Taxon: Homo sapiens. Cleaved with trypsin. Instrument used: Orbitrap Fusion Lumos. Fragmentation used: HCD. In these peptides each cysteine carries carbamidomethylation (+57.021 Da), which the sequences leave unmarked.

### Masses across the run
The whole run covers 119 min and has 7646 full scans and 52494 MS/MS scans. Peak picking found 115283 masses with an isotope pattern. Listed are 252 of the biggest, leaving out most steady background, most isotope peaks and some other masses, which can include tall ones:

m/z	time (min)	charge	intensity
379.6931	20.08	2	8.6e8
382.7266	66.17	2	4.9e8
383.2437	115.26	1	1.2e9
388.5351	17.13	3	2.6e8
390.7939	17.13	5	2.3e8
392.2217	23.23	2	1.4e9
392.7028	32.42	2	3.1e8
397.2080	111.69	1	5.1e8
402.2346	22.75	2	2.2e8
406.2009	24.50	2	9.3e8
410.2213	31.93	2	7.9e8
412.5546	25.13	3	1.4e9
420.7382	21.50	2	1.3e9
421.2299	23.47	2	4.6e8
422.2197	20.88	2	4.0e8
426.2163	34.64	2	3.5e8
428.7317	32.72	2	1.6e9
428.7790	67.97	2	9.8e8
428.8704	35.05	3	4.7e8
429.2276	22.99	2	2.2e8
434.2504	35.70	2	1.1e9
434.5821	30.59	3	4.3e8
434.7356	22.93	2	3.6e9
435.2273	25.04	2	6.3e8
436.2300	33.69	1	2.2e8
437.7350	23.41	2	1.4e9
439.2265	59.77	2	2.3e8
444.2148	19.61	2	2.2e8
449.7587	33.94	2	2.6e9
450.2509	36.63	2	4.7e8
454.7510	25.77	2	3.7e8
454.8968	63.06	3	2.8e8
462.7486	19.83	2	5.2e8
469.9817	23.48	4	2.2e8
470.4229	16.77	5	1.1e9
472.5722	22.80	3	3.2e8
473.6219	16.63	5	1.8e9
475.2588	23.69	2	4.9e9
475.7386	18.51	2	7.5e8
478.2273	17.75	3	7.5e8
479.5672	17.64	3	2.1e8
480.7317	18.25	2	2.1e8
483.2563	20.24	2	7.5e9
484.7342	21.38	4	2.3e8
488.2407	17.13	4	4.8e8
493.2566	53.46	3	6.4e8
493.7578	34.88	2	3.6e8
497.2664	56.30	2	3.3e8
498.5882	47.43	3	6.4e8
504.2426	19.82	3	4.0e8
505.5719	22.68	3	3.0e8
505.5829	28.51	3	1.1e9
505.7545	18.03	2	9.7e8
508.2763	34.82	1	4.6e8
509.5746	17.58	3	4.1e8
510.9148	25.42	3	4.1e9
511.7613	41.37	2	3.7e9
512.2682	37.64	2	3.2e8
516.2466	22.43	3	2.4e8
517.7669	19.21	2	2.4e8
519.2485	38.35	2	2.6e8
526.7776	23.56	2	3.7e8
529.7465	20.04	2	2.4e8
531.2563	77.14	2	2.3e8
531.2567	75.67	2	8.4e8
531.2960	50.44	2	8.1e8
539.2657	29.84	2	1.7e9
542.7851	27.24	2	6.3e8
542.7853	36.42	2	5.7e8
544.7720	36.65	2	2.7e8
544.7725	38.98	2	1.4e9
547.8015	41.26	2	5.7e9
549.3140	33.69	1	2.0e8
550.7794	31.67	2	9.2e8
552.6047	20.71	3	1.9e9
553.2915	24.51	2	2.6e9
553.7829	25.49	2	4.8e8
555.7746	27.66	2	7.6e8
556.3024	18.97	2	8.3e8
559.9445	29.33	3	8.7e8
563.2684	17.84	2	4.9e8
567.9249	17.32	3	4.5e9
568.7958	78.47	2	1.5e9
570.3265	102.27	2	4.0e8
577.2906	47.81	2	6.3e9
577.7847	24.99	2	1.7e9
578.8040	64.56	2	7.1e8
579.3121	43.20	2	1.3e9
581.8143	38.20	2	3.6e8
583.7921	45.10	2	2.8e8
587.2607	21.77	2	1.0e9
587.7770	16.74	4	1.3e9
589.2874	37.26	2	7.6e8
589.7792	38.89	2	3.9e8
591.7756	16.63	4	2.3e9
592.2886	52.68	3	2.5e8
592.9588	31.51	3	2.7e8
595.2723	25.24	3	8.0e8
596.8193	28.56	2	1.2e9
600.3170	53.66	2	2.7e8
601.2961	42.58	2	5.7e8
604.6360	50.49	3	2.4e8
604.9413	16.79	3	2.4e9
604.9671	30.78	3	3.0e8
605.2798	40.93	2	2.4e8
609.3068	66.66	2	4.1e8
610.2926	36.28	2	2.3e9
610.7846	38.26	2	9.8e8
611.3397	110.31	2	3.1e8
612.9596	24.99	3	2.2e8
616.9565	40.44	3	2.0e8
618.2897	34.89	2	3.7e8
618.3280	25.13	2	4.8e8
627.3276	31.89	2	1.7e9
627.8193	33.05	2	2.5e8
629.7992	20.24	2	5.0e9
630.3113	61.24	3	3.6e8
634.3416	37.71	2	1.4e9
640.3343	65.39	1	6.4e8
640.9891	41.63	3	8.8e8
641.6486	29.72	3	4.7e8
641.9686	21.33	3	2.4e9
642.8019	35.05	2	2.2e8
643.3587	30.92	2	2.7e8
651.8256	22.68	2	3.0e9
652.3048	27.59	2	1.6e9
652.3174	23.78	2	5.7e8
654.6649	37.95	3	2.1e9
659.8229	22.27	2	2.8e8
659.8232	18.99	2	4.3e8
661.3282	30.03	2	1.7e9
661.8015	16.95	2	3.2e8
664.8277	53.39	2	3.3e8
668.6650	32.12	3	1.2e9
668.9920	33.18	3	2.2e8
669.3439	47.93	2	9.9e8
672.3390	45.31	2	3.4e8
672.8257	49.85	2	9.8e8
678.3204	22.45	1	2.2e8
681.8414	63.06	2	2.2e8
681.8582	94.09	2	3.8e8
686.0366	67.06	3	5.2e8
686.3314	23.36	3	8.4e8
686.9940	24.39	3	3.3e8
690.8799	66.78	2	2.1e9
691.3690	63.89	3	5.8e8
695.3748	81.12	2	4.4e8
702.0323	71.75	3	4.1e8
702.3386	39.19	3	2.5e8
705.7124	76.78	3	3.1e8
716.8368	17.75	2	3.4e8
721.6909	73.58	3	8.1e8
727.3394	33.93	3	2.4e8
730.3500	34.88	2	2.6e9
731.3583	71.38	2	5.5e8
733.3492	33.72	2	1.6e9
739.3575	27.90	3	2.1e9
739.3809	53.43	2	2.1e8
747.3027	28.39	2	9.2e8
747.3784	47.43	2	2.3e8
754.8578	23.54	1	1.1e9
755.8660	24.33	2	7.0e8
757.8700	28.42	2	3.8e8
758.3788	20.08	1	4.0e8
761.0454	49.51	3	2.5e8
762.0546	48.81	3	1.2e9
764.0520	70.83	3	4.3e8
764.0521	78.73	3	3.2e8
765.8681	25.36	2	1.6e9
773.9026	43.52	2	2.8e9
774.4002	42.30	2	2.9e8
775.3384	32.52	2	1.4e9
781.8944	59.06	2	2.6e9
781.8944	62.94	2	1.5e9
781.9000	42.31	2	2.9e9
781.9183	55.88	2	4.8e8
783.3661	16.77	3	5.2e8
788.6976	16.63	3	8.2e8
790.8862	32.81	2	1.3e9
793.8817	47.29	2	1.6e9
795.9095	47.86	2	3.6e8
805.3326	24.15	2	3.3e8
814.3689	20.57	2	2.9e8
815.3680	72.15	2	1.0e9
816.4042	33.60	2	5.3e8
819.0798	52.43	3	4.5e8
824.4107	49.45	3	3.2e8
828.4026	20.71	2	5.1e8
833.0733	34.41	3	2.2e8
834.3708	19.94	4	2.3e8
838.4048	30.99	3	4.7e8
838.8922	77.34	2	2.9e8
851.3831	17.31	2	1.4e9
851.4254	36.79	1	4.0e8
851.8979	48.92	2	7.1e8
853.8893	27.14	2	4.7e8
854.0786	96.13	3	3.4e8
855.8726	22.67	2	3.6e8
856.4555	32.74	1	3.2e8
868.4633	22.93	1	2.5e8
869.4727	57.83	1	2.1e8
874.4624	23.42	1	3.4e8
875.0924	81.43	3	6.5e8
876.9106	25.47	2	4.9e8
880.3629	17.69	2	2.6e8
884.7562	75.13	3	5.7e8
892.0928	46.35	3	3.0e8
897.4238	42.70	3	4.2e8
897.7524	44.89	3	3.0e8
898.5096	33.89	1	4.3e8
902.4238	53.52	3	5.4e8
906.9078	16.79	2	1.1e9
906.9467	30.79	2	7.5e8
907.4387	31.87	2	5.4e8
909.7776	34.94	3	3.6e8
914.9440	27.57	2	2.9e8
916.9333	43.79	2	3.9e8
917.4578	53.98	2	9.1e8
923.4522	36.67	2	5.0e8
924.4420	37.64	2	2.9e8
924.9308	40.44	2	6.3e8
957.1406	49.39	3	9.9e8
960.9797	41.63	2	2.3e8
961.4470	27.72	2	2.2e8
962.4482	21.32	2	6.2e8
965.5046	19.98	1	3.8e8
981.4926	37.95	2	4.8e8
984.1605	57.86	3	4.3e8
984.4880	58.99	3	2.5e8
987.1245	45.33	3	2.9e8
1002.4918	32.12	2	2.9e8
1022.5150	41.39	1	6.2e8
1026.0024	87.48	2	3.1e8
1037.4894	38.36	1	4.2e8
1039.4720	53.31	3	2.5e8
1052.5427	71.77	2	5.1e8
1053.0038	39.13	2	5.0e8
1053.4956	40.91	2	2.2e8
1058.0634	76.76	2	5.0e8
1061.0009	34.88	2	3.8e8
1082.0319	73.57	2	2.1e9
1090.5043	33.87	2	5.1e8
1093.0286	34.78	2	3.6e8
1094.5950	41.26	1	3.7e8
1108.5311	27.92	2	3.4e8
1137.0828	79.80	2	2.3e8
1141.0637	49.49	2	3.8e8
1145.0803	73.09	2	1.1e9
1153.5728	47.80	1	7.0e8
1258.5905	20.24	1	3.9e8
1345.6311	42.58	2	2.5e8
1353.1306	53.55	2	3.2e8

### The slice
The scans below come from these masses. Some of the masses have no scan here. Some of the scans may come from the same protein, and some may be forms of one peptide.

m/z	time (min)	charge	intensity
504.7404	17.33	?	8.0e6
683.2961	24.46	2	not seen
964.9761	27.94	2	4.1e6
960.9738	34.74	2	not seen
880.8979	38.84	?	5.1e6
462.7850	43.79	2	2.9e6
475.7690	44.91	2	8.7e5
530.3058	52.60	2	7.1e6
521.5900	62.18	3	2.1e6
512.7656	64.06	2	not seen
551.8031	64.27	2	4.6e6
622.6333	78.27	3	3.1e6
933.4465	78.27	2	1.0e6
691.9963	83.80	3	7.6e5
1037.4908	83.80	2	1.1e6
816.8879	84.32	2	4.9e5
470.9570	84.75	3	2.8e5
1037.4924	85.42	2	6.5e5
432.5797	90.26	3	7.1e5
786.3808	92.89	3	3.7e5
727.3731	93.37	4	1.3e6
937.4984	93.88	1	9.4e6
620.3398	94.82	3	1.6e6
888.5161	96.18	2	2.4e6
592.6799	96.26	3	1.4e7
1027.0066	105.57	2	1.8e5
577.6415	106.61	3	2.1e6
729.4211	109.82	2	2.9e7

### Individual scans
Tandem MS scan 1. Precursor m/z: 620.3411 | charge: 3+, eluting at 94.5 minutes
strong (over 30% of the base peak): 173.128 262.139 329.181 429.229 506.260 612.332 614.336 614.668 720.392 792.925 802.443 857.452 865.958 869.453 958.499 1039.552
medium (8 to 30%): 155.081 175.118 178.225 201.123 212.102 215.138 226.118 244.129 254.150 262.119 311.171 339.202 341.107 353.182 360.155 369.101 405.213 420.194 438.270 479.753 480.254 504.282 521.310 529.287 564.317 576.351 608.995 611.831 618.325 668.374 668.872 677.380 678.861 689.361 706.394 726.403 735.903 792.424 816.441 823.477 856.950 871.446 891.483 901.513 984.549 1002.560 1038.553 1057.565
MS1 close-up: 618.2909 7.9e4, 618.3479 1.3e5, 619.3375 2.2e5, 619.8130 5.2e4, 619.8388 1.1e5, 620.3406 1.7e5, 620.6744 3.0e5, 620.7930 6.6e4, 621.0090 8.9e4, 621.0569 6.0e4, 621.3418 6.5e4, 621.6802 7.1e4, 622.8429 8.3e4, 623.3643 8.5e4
Match: KFNLDALVTHTLPFDK [near certain]
Fragment matches: 262.139 is y2 | 506.260 is y4 | 720.392 is y6 | 857.452 is y7 | 429.229 is y7 2+ | 958.499 is y8 | 479.753 is y8 2+ | 1057.565 is y9 | 529.287 is y9 2+ | 678.861 is y12 2+ | 792.424 is y14 2+ | 865.958 is y15 2+ | 618.325 is b5 | 689.361 is b6 | 802.443 is b7 | 901.513 is b8 | 1002.560 is b9 | 677.380 is b12 2+ | 856.950 is b15 2+ | 244.129 is y2-H2O | 1039.552 is y9-H2O | 726.403 is y13-H2O 2+ | 984.549 is b9-H2O | 611.831 is b11-H2O 2+ | 668.374 is b12-H2O 2+ | 668.872 is b12-NH3 2+ | 614.336 is prec-H2O 3+ | 614.668 is prec-NH3 3+ | 173.128 is int VT-CO | 201.123 is int VT | 215.138 is int TL | 262.119 is int FN | 360.155 is int PFD | 792.925 is y14 2+ isotope

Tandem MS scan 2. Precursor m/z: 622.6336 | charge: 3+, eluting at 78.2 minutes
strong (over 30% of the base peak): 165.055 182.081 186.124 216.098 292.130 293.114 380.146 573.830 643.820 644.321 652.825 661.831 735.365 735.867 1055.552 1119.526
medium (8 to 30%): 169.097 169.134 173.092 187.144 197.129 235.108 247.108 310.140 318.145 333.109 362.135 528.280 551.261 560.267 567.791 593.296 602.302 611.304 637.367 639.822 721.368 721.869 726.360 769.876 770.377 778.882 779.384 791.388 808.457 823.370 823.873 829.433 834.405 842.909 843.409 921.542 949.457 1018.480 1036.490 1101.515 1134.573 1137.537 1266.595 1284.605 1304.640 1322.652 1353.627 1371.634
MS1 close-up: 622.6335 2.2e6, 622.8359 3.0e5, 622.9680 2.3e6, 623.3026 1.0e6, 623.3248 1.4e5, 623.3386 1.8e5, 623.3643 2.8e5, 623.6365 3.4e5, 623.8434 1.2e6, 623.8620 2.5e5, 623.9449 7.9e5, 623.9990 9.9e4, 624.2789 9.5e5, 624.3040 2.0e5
Match: GKPVYHFFGTSTFSQY [near certain]
Fragment matches: 182.081 is y1 | 310.140 is y2 | 186.124 is b2 | 829.433 is b7 | 1134.573 is b10 | 567.791 is b10 2+ | 611.304 is b11 2+ | 1322.652 is b12 | 661.831 is b12 2+ | 735.365 is b13 2+ | 778.882 is b14 2+ | 842.909 is b15 2+ | 292.130 is y2-H2O | 293.114 is y2-NH3 | 380.146 is y3-NH3 | 169.097 is b2-NH3 | 528.280 is b5-NH3 | 602.302 is b11-H2O 2+ | 1304.640 is b12-H2O | 652.825 is b12-H2O 2+ | 726.360 is b13-H2O 2+ | 769.876 is b14-H2O 2+ | 169.134 is int PV-CO | 197.129 is int PV | 216.098 is int SQ | 235.108 is int FS | 644.321 is int PVYHF | 791.388 is int PVYHFF | 735.867 is b13 2+ isotope | 770.377 is b14-H2O 2+ isotope | 779.384 is b14 2+ isotope | 843.409 is b15 2+ isotope

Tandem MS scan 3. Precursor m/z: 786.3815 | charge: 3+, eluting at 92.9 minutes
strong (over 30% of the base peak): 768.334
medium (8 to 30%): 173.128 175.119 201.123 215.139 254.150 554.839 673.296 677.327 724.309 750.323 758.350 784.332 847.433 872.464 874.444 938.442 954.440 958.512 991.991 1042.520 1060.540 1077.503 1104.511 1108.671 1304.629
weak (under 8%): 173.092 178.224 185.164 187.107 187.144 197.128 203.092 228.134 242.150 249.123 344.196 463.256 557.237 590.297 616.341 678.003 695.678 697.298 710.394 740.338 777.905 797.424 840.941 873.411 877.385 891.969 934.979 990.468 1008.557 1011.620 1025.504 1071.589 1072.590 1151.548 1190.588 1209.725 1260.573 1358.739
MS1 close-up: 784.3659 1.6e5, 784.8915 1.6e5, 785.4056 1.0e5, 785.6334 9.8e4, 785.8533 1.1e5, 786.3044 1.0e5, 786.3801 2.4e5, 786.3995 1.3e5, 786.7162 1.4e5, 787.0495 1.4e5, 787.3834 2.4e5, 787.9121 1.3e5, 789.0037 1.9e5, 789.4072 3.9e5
Match: VTPGSTCAVFGLGGVGLSAVM[Dioxidation]GCK [long shot]
Fragment matches: 697.298 is y6 | 784.332 is y7 | 954.440 is y9 | 201.123 is b2 | 873.411 is b9 | 1077.503 is b11 | 1190.588 is b12 | 1304.629 is b14 | 173.128 is a2

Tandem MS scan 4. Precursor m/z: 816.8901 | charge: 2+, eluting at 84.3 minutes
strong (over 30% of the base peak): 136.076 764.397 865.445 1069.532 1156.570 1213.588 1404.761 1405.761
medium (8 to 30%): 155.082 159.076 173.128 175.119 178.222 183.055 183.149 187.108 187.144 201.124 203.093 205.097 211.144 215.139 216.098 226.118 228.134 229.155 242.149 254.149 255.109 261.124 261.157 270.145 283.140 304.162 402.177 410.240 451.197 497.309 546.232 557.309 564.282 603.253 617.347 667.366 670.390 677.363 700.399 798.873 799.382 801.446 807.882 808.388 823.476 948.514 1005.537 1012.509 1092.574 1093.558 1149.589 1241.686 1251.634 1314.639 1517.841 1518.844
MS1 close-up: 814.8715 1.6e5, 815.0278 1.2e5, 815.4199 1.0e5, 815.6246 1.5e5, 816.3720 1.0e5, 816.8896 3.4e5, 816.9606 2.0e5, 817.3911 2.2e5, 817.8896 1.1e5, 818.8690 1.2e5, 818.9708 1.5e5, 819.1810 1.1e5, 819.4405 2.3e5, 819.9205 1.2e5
Match: FGGGTGSGFTSLLM[Oxidation]ER [near certain]
Fragment matches: 175.119 is y1 | 304.162 is y2 | 451.197 is y3 | 564.282 is y4 | 677.363 is y5 | 764.397 is y6 | 865.445 is y7 | 1012.509 is y8 | 1069.532 is y9 | 1156.570 is y10 | 1213.588 is y11 | 1314.639 is y12 | 205.097 is b2 | 700.399 is y6-CH4SO | 801.446 is y7-CH4SO | 948.514 is y8-CH4SO | 1005.537 is y9-CH4SO | 1092.574 is y10-CH4SO | 1149.589 is y11-CH4SO | 402.177 is b5-H2O | 546.232 is b7-H2O | 603.253 is b8-H2O | 807.882 is prec-H2O 2+ | 216.098 is int GGT | 808.388 is prec-H2O 2+ isotope

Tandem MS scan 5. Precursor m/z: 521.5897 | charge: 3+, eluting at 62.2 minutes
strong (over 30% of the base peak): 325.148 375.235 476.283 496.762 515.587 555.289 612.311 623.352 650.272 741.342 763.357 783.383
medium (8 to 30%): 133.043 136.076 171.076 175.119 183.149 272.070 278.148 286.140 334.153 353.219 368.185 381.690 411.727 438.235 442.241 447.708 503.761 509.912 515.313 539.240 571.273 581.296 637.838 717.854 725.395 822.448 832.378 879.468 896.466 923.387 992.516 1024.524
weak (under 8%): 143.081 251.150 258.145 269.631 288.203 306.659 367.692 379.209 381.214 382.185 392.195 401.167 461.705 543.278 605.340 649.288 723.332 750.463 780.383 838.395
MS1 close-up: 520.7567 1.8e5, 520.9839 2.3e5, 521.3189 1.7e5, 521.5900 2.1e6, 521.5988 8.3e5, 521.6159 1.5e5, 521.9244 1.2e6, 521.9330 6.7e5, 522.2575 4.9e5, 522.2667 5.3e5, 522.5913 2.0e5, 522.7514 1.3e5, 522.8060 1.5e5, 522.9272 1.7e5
Match: QCIHQLCFTSLR [near certain]
Fragment matches: 175.119 is y1 | 288.203 is y2 | 375.235 is y3 | 476.283 is y4 | 623.352 is y5 | 783.383 is y6 | 392.195 is y6 2+ | 896.466 is y7 | 1024.524 is y8 | 581.296 is y9 2+ | 637.838 is y10 2+ | 717.854 is y11 2+ | 539.240 is b4 | 334.153 is b5 2+ | 780.383 is b6 | 605.340 is y5-H2O | 503.761 is y8-H2O 2+ | 272.070 is b2-NH3 | 649.288 is b5-H2O | 650.272 is b5-NH3 | 325.148 is b5-H2O 2+ | 763.357 is b6-NH3 | 381.690 is b6-H2O 2+ | 382.185 is b6-NH3 2+ | 923.387 is b7-NH3 | 461.705 is b7-H2O 2+ | 515.587 is prec-H2O 3+ | 251.150 is int IH | 379.209 is int IHQ | 133.043 is immonium C(cam)

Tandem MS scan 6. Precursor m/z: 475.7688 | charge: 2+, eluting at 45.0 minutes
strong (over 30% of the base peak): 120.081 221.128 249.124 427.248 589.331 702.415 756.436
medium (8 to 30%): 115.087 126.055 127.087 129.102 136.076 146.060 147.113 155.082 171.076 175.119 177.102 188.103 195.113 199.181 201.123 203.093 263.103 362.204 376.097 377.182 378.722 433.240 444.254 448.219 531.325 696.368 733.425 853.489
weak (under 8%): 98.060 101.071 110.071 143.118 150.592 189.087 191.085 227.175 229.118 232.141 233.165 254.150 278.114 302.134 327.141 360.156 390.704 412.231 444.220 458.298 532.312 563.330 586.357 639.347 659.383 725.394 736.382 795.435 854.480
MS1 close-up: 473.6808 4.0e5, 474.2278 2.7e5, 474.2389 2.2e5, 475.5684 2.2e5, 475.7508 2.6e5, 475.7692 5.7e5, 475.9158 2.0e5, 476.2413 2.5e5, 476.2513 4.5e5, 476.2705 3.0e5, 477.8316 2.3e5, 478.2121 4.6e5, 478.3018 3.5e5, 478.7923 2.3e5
Match: TFIGVAAGSK [near certain]
Fragment matches: 147.113 is y1 | 433.240 is y5 | 532.312 is y6 | 702.415 is y8 | 249.124 is b2 | 362.204 is b3 | 589.331 is b6 | 129.102 is y1-H2O | 221.128 is a2 | 120.081 is immonium F

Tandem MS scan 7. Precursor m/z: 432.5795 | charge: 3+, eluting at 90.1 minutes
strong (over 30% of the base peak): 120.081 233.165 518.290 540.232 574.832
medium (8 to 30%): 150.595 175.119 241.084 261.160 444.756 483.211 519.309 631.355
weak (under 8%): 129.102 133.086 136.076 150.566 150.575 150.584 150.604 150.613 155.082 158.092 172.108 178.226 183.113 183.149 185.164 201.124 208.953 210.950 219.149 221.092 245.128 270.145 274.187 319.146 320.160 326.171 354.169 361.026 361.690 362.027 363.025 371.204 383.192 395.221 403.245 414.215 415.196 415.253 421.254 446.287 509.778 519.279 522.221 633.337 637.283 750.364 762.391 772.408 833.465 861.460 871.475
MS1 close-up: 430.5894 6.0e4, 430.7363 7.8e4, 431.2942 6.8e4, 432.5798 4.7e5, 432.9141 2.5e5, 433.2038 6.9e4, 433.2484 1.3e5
Match: FLFVRDPFVR [near certain]
Fragment matches: 175.119 is y1 | 274.187 is y2 | 421.254 is y3 | 633.337 is y5 | 395.221 is y6 2+ | 444.756 is y7 2+ | 518.290 is y8 2+ | 574.832 is y9 2+ | 261.160 is b2 | 158.092 is y1-NH3 | 403.245 is y3-H2O | 772.408 is y6-NH3 | 871.475 is y7-NH3 | 509.778 is y8-NH3 2+ | 233.165 is a2 | 245.128 is int PF | 371.204 is int VRD | 120.081 is immonium F

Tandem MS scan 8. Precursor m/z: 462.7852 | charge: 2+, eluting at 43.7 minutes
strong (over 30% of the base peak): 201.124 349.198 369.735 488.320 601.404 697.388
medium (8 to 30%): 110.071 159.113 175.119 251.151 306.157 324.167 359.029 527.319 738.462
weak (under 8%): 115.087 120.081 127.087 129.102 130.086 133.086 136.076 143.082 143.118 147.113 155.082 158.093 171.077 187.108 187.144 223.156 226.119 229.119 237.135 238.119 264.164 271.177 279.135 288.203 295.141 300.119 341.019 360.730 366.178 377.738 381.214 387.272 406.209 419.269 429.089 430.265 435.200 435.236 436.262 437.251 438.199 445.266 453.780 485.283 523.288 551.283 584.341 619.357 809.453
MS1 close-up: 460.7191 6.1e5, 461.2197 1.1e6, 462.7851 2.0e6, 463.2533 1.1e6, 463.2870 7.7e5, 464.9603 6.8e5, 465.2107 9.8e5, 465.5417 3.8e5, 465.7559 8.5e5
Match: SVHLTVLR [near certain]
Fragment matches: 175.119 is y1 | 288.203 is y2 | 387.272 is y3 | 488.320 is y4 | 601.404 is y5 | 738.462 is y6 | 369.735 is y6 2+ | 419.269 is y7 2+ | 187.108 is b2 | 324.167 is b3 | 437.251 is b4 | 158.093 is y1-NH3 | 271.177 is y2-NH3 | 360.730 is y6-H2O 2+ | 306.157 is b3-H2O | 619.357 is b6-H2O | 159.113 is a2 | 453.780 is prec-H2O 2+ | 201.124 is int TV | 223.156 is int HL-CO | 237.135 is int VH | 251.151 is int HL | 110.071 is immonium H

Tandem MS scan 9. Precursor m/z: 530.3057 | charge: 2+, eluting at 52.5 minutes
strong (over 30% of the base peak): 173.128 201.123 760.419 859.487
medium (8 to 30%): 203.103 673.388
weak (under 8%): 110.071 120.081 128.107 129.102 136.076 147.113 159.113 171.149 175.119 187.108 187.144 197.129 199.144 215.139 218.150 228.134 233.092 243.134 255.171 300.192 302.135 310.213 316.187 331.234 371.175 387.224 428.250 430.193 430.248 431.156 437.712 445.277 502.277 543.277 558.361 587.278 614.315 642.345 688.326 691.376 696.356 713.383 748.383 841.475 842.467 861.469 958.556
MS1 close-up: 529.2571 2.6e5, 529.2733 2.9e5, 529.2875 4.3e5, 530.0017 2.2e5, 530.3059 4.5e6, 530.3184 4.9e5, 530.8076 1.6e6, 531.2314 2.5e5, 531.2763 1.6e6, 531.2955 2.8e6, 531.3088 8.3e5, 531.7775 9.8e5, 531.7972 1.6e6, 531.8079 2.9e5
Match: TVVSDINLAK [near certain]
Fragment matches: 147.113 is y1 | 218.150 is y2 | 331.234 is y3 | 445.277 is y4 | 558.361 is y5 | 673.388 is y6 | 760.419 is y7 | 859.487 is y8 | 430.248 is y8 2+ | 958.556 is y9 | 201.123 is b2 | 300.192 is b3 | 387.224 is b4 | 842.467 is b8 | 129.102 is y1-H2O | 428.250 is y4-NH3 | 841.475 is y8-H2O | 173.128 is a2 | 159.113 is int VS-CO | 171.149 is int VV-CO | 187.108 is int VS | 199.144 is int VV | 228.134 is int IN | 302.135 is int VSD | 430.193 is int SDIN

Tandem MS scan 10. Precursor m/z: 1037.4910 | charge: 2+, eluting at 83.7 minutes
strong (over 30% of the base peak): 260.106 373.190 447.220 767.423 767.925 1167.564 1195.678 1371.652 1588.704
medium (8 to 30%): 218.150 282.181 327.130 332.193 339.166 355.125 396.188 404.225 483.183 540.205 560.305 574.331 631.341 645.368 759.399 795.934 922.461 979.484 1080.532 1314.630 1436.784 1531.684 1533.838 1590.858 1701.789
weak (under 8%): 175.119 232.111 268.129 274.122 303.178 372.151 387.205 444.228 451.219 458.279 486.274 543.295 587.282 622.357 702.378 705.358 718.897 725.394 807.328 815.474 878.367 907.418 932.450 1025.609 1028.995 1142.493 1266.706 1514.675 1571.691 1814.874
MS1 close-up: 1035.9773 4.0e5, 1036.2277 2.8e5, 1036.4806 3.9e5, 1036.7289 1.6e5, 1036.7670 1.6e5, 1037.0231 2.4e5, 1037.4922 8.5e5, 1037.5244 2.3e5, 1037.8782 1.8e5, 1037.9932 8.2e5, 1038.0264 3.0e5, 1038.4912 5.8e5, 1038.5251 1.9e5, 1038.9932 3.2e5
Match: VCLLGCGFSTGYGAAIN[Deamidated]NAK [very likely]
Fragment matches: 218.150 is y2 | 332.193 is y3 | 447.220 is y4 | 560.305 is y5 | 631.341 is y6 | 702.378 is y7 | 759.399 is y8 | 922.461 is y9 | 979.484 is y10 | 1080.532 is y11 | 1167.564 is y12 | 1314.630 is y13 | 1371.652 is y14 | 1531.684 is y15 | 1588.704 is y16 | 1701.789 is y17 | 1814.874 is y18 | 260.106 is b2 | 373.190 is b3 | 486.274 is b4 | 543.295 is b5 | 907.418 is b8 | 1514.675 is b15 | 1571.691 is y16-NH3 | 232.111 is a2 | 458.279 is a4 | 274.122 is int CL | 387.205 is int CLL | 444.228 is int CLLG

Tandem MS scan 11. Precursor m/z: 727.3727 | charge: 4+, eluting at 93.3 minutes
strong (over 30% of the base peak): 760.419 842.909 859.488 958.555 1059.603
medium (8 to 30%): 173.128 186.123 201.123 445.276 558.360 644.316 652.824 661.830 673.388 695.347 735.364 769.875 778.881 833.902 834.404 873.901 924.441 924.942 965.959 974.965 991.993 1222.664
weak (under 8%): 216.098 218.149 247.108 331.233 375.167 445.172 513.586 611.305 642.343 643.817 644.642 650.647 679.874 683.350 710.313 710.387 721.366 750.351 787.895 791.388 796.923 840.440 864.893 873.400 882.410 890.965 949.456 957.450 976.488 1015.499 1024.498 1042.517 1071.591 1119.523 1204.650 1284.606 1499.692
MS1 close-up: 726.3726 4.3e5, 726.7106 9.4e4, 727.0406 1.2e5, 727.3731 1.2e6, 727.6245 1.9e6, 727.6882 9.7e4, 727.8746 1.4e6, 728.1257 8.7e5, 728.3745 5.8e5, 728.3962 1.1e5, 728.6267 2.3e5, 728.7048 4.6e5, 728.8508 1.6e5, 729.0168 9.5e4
Compared with scan 2, this peptide measures about 1040.58 Da heavier. Shared peaks include that scan's b2, b11 2+, b12 2+, b13 2+, b14 2+ and b15 2+. Moved by the same mass: scan 2's y1 to 1222.664 (y11 here).
Match: GKPVYHFFGTSTFSQYTVVSDINLAK [near certain]
Fragment matches: 218.149 is y2 | 331.233 is y3 | 445.276 is y4 | 558.360 is y5 | 673.388 is y6 | 760.419 is y7 | 859.488 is y8 | 958.555 is y9 | 1059.603 is y10 | 1222.664 is y11 | 186.123 is b2 | 611.305 is b11 2+ | 661.830 is b12 2+ | 735.364 is b13 2+ | 778.881 is b14 2+ | 842.909 is b15 2+ | 924.441 is b16 2+ | 974.965 is b17 2+ | 1024.498 is b18 2+ | 201.123 is y2-NH3 | 1204.650 is y11-H2O | 652.824 is b12-H2O 2+ | 769.875 is b14-H2O 2+ | 833.902 is b15-H2O 2+ | 965.959 is b17-H2O 2+ | 216.098 is int SQ | 644.316 is int PVYHF | 791.388 is int PVYHFF | 834.404 is b15-H2O 2+ isotope | 924.942 is b16 2+ isotope

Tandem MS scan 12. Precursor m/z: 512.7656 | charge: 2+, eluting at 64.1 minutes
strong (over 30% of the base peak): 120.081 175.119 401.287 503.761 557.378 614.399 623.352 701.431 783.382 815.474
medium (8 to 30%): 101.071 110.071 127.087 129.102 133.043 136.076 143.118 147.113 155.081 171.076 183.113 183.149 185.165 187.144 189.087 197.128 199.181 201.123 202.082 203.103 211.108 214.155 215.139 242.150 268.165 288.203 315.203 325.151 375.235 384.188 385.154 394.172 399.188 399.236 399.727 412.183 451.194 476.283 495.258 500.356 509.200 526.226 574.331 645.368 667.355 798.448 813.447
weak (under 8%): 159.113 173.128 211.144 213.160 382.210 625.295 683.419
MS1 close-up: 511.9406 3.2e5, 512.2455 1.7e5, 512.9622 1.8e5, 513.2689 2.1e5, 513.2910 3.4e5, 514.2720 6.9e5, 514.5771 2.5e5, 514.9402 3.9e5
Against scan 5, the neutral mass is about 538.23 Da lighter. The peaks in common include that scan's y1, y2, y3, y4, y5 and y6. Moved by the same mass: scan 5's b6 to 242.150 (b2 here).
Match: QLCFTSLR [near certain]
Fragment matches: 175.119 is y1 | 288.203 is y2 | 375.235 is y3 | 476.283 is y4 | 623.352 is y5 | 783.382 is y6 | 242.150 is b2 | 385.154 is b3-NH3 | 101.071 is a1 | 214.155 is a2 | 503.761 is prec-H2O 2+ | 120.081 is immonium F | 133.043 is immonium C(cam)

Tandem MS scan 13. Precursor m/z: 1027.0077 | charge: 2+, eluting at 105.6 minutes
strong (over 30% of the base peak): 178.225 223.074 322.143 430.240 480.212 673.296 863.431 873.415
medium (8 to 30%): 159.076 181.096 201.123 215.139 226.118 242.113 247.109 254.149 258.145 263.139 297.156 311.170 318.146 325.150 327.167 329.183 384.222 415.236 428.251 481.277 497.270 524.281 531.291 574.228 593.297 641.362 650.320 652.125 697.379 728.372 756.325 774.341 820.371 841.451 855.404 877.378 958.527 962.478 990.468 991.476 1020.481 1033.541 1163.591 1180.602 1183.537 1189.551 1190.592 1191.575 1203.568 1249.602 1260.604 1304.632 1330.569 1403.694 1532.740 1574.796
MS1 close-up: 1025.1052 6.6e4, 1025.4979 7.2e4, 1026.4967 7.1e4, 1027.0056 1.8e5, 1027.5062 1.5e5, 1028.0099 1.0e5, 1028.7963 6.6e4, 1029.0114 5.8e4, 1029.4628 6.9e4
Match: VTPGSTCAVFGLGGVGLSAVM[Oxidation]G [near certain]
Fragment matches: 223.074 is y2 | 322.143 is y3 | 480.212 is y5 | 593.297 is y6 | 650.320 is y7 | 863.431 is y10 | 1033.541 is y12 | 1180.602 is y13 | 201.123 is b2 | 774.341 is b8 | 873.415 is b9 | 1020.481 is b10 | 1190.592 is b12 | 1304.632 is b14 | 1403.694 is b15 | 159.076 is y2-CH4SO | 258.145 is y3-CH4SO | 329.183 is y4-CH4SO | 756.325 is b8-H2O | 855.404 is b9-H2O | 242.113 is int PGS | 318.146 is int AVM[Oxidation] | 574.228 is int PGSTCA

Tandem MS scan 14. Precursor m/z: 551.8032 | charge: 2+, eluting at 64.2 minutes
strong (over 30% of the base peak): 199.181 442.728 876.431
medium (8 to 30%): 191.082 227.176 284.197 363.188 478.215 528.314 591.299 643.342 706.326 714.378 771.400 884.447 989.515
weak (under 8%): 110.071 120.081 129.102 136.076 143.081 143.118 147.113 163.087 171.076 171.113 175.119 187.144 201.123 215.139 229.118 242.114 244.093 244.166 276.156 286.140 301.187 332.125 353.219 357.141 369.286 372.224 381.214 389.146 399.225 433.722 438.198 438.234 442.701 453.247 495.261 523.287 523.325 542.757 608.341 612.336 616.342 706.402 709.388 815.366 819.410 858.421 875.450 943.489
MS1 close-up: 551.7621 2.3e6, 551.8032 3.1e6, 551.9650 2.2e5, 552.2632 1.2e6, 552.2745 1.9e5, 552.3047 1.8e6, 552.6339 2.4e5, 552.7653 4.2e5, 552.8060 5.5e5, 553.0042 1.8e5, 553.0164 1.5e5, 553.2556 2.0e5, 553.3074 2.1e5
Match: IIGIDIN[Deamidated]SEK [near certain]
Fragment matches: 147.113 is y1 | 276.156 is y2 | 363.188 is y3 | 478.215 is y4 | 591.299 is y5 | 706.326 is y6 | 819.410 is y7 | 876.431 is y8 | 989.515 is y9 | 495.261 is y9 2+ | 227.176 is b2 | 284.197 is b3 | 129.102 is y1-H2O | 858.421 is y8-H2O | 199.181 is a2 | 143.118 is int IG-CO | 171.113 is int IG | 201.123 is int ID-CO | 229.118 is int ID | 286.140 is int GID | 399.225 is int IGID

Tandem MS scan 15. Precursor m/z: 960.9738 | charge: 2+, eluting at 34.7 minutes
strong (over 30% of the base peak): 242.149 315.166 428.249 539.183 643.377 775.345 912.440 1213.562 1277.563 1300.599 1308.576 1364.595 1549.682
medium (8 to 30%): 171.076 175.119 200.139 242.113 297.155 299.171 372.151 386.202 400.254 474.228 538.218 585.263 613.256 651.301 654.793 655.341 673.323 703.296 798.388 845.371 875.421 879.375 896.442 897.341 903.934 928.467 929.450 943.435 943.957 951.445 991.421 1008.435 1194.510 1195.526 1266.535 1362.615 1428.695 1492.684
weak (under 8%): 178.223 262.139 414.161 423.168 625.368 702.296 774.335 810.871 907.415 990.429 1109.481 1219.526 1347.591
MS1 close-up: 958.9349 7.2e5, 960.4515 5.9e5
Match: ISNLKSPASDQQLM[Oxidation]EDK at M+1 [near certain]
Fragment matches: 262.139 is y2 | 538.218 is y4 | 651.301 is y5 | 907.415 is y7 | 1109.481 is y9 | 1277.563 is y11 | 1364.595 is y12 | 1492.684 is y13 | 903.934 is y16 2+ | 315.166 is b3 | 428.249 is b4 | 643.377 is b6 | 1213.562 is y11-CH4SO | 1300.599 is y12-CH4SO | 1428.695 is y13-CH4SO | 297.155 is b3-H2O | 625.368 is b6-H2O | 400.254 is a4 | 928.467 is prec-CH4SO 2+ | 372.151 is int DQQ

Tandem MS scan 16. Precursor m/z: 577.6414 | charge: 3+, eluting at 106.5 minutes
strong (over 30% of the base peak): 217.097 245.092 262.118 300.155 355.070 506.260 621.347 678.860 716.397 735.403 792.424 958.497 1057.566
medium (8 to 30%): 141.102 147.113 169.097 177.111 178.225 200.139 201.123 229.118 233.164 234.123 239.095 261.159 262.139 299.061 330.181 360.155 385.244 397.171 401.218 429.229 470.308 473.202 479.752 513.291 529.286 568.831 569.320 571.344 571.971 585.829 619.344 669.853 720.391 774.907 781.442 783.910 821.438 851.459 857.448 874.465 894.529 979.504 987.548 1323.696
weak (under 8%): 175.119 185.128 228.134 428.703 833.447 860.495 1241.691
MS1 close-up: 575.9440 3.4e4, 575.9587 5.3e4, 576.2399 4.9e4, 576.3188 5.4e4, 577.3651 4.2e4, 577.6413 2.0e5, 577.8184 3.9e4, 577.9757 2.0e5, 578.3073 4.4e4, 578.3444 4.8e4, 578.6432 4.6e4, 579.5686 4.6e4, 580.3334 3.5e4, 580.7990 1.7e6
Against scan 1, the neutral mass is about 128.10 Da lighter. Recurring here: that scan's y7, y7 2+, y8, y8 2+, y9, y9 2+, y12 2+ and y14 2+. Shifted by that mass: scan 1's b9 to 874.465 (b8 here).
Match: FNLDALVTHTLPFDK [near certain]
Fragment matches: 147.113 is y1 | 262.139 is y2 | 506.260 is y4 | 619.344 is y5 | 720.391 is y6 | 857.448 is y7 | 429.229 is y7 2+ | 958.497 is y8 | 479.752 is y8 2+ | 1057.566 is y9 | 529.286 is y9 2+ | 585.829 is y10 2+ | 1241.691 is y11 | 621.347 is y11 2+ | 678.860 is y12 2+ | 792.424 is y14 2+ | 262.118 is b2 | 874.465 is b8 | 669.853 is y12-H2O 2+ | 245.092 is b2-NH3 | 473.202 is b4-NH3 | 234.123 is a2 | 571.971 is prec-NH3 3+ | 185.128 is int AL | 200.139 is int NL-CO | 201.123 is int VT | 228.134 is int NL | 229.118 is int LD | 300.155 is int LDA | 360.155 is int PFD | 385.244 is int ALVT

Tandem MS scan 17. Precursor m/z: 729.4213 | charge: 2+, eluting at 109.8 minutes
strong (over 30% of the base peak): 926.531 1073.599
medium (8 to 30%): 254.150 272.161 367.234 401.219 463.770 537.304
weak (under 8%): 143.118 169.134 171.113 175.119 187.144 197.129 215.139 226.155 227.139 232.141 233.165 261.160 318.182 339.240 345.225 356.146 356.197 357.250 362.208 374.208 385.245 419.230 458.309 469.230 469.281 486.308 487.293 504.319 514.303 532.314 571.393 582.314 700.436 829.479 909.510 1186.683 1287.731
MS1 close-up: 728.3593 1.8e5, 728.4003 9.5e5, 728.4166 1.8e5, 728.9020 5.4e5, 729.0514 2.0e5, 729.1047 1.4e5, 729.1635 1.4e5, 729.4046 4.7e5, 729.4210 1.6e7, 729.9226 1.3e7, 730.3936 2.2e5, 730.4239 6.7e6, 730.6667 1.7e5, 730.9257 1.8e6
Match: GLTIFPEELIIGR [near certain]
Fragment matches: 175.119 is y1 | 232.141 is y2 | 345.225 is y3 | 458.309 is y4 | 571.393 is y5 | 700.436 is y6 | 829.479 is y7 | 926.531 is y8 | 463.770 is y8 2+ | 1073.599 is y9 | 537.304 is y9 2+ | 1186.683 is y10 | 1287.731 is y11 | 171.113 is b2 | 272.161 is b3 | 385.245 is b4 | 532.314 is b5 | 909.510 is y8-NH3 | 254.150 is b3-H2O | 367.234 is b4-H2O | 514.303 is b5-H2O | 143.118 is a2 | 357.250 is a4 | 504.319 is a5 | 187.144 is int LT-CO | 197.129 is int LT-H2O | 215.139 is int LT | 233.165 is int IF-CO | 261.160 is int IF | 356.146 is int PEE | 362.208 is int TIF | 469.230 is int PEEL | 582.314 is int PEELI

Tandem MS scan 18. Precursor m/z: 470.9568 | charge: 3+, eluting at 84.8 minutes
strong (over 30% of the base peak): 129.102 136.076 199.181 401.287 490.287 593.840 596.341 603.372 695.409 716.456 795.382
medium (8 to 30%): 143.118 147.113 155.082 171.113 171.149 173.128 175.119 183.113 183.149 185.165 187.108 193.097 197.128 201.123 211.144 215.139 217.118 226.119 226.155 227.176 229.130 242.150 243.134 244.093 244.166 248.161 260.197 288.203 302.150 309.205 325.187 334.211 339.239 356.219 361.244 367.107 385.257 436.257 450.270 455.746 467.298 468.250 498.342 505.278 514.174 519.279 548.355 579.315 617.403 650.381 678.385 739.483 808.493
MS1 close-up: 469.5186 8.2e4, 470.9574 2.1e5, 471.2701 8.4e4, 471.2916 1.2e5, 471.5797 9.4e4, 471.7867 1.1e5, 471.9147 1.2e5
Match: KPIQEVIIELTK [near certain]
Fragment matches: 147.113 is y1 | 248.161 is y2 | 361.244 is y3 | 490.287 is y4 | 603.372 is y5 | 716.456 is y6 | 226.155 is b2 | 339.239 is b3 | 467.298 is b4 | 596.341 is b5 | 695.409 is b6 | 808.493 is b7 | 129.102 is y1-H2O | 450.270 is b4-NH3 | 579.315 is b5-NH3 | 678.385 is b6-NH3 | 356.219 is int IIE

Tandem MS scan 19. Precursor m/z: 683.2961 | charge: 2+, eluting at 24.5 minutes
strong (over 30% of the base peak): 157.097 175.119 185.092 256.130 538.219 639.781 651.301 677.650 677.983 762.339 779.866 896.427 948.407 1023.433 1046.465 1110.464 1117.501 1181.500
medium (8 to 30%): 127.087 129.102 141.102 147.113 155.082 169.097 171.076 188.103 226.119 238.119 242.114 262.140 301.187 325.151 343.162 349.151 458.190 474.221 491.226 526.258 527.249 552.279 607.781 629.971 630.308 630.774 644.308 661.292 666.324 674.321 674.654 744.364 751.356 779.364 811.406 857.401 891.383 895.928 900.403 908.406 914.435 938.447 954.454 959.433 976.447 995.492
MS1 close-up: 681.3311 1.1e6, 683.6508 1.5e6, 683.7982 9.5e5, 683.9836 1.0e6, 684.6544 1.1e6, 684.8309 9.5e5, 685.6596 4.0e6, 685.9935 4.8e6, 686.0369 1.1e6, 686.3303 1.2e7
Match: SPASDQ[Deamidated]QLM[Oxidation]EDK [likely]; alternatively SPASDQQ[Deamidated]LM[Oxidation]EDK [long shot]
These differ only in where the modification sits.
Fragment matches (first sequence): 147.113 is y1 | 262.140 is y2 | 538.219 is y4 | 651.301 is y5 | 779.364 is y6 | 908.406 is y7 | 1023.433 is y8 | 1110.464 is y9 | 1181.500 is y10 | 639.781 is y11 2+ | 185.092 is b2 | 256.130 is b3 | 343.162 is b4 | 458.190 is b5 | 129.102 is y1-H2O | 474.221 is y4-CH4SO | 762.339 is y6-NH3 | 891.383 is y7-NH3 | 959.433 is y8-CH4SO | 1046.465 is y9-CH4SO | 1117.501 is y10-CH4SO | 607.781 is y11-CH4SO 2+ | 630.774 is y11-H2O 2+ | 238.119 is b3-H2O | 325.151 is b4-H2O | 157.097 is a2 | 141.102 is int PA-CO | 169.097 is int PA

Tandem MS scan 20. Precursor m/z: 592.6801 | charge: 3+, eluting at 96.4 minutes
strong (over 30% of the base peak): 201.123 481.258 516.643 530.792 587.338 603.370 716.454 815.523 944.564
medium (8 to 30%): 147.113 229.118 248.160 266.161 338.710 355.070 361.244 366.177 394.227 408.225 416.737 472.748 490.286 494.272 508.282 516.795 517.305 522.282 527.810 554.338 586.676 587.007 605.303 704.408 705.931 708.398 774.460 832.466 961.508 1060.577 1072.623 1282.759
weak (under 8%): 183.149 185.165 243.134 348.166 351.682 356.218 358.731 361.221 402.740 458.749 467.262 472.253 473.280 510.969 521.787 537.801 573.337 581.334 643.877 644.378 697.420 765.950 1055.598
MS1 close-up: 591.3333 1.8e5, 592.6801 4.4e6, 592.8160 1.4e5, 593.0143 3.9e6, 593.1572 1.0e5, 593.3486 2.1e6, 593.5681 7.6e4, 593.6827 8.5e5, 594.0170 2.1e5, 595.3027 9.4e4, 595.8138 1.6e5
Relative to scan 18, this peptide measures about 365.17 Da heavier. Recurring here: scan 18's y1, y2, y3, y4, y5 and y6. Moved by the same mass: scan 18's b3 to 704.408 (b6 here), b4 to 832.466 (b7 here), b5 to 961.508 (b8 here), b6 to 1060.577 (b9 here).
Match: DLHKPIQEVIIELTK [near certain]
Fragment matches: 147.113 is y1 | 248.160 is y2 | 361.244 is y3 | 490.286 is y4 | 603.370 is y5 | 716.454 is y6 | 358.731 is y6 2+ | 815.523 is y7 | 944.564 is y8 | 1072.623 is y9 | 1282.759 is y11 | 705.931 is y12 2+ | 774.460 is y13 2+ | 516.643 is y13 3+ | 554.338 is y14 3+ | 229.118 is b2 | 366.177 is b3 | 494.272 is b4 | 704.408 is b6 | 832.466 is b7 | 416.737 is b7 2+ | 961.508 is b8 | 481.258 is b8 2+ | 1060.577 is b9 | 530.792 is b9 2+ | 587.338 is b10 2+ | 643.877 is b11 2+ | 708.398 is b12 2+ | 1055.598 is y9-NH3 | 527.810 is y9-H2O 2+ | 697.420 is y12-NH3 2+ | 765.950 is y13-NH3 2+ | 348.166 is b3-H2O | 408.225 is b7-NH3 2+ | 472.253 is b8-H2O 2+ | 472.748 is b8-NH3 2+ | 521.787 is b9-H2O 2+ | 522.282 is b9-NH3 2+ | 201.123 is a2 | 586.676 is prec-H2O 3+ | 587.007 is prec-NH3 3+ | 243.134 is int IE | 266.161 is int HK | 356.218 is int IIE | 644.378 is b11 2+ isotope

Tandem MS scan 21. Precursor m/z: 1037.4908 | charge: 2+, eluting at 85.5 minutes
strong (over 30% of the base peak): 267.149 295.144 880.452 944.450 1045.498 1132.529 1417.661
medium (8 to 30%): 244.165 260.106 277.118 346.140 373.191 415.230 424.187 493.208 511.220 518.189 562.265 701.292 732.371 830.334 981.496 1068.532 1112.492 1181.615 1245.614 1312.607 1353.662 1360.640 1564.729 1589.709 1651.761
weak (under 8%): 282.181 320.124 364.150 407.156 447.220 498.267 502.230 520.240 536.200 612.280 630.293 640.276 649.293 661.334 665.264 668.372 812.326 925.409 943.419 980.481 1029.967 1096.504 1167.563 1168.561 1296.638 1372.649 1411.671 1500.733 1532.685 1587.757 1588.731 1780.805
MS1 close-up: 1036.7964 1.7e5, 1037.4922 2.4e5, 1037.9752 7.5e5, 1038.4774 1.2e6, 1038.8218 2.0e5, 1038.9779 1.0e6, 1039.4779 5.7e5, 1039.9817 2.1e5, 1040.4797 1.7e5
Match: no confident match

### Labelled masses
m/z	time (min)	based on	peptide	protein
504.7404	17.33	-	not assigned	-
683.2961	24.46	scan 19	SPASDQ[Deamidated]QLM[Oxidation]EDK (site uncertain)	ADH4
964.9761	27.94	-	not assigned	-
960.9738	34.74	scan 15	ISNLKSPASDQQLM[Oxidation]EDK at M+1	ADH4
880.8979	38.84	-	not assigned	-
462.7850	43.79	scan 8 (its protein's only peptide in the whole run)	SVHLTVLR	NOG (rests on one peptide)
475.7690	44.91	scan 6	TFIGVAAGSK	ADH4
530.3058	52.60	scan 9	TVVSDINLAK	ADH4
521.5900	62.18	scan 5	QCIHQLCFTSLR	MFAP5
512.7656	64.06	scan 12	QLCFTSLR	MFAP5
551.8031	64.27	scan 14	IIGIDIN[Deamidated]SEK	ADH4
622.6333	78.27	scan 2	GKPVYHFFGTSTFSQY	ADH4
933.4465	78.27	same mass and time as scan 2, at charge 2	GKPVYHFFGTSTFSQY	ADH4
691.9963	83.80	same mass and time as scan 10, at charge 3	VCLLGCGFSTGYGAAIN[Deamidated]NAK	ADH4
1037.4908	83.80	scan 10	VCLLGCGFSTGYGAAIN[Deamidated]NAK	ADH4
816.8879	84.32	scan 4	FGGGTGSGFTSLLM[Oxidation]ER	TUBA1B (or a close relative)
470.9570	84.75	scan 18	KPIQEVIIELTK	ADH4
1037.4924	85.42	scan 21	not assigned	-
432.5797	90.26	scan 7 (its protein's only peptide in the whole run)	FLFVRDPFVR	CHST12 (rests on one peptide)
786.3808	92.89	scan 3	VTPGSTCAVFGLGGVGLSAVM[Dioxidation]GCK (only a guess)	ADH4 (or a close relative), if the peptide is right
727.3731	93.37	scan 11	GKPVYHFFGTSTFSQYTVVSDINLAK	ADH4
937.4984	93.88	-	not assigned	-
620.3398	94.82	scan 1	KFNLDALVTHTLPFDK	ADH4
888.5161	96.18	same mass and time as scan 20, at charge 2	DLHKPIQEVIIELTK	ADH4
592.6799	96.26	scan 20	DLHKPIQEVIIELTK	ADH4
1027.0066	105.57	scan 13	VTPGSTCAVFGLGGVGLSAVM[Oxidation]G	ADH4 (or a close relative)
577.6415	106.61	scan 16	FNLDALVTHTLPFDK	ADH4
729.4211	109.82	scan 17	GLTIFPEELIIGR	ADH4

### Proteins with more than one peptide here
- Scans 1, 2, 6, 9, 10, 11, 13, 14, 15, 16, 17, 18, 19 and 20: 14 peptides of All-trans-retinol dehydrogenase [NAD(+)] ADH4 (ADH4, P08319). These scans cover residues 116-132, 140-165, 175-216, 225-234, 251-265, 296-318 and 345-360 of its 380 residues. 1 of the peptides could also come from a close relative. Scan 3 may belong here too.
- Scans 5 and 12: 2 peptides of Microfibrillar-associated protein 5 (MFAP5, Q13361). These scans cover residues 103-114 of its 173 residues.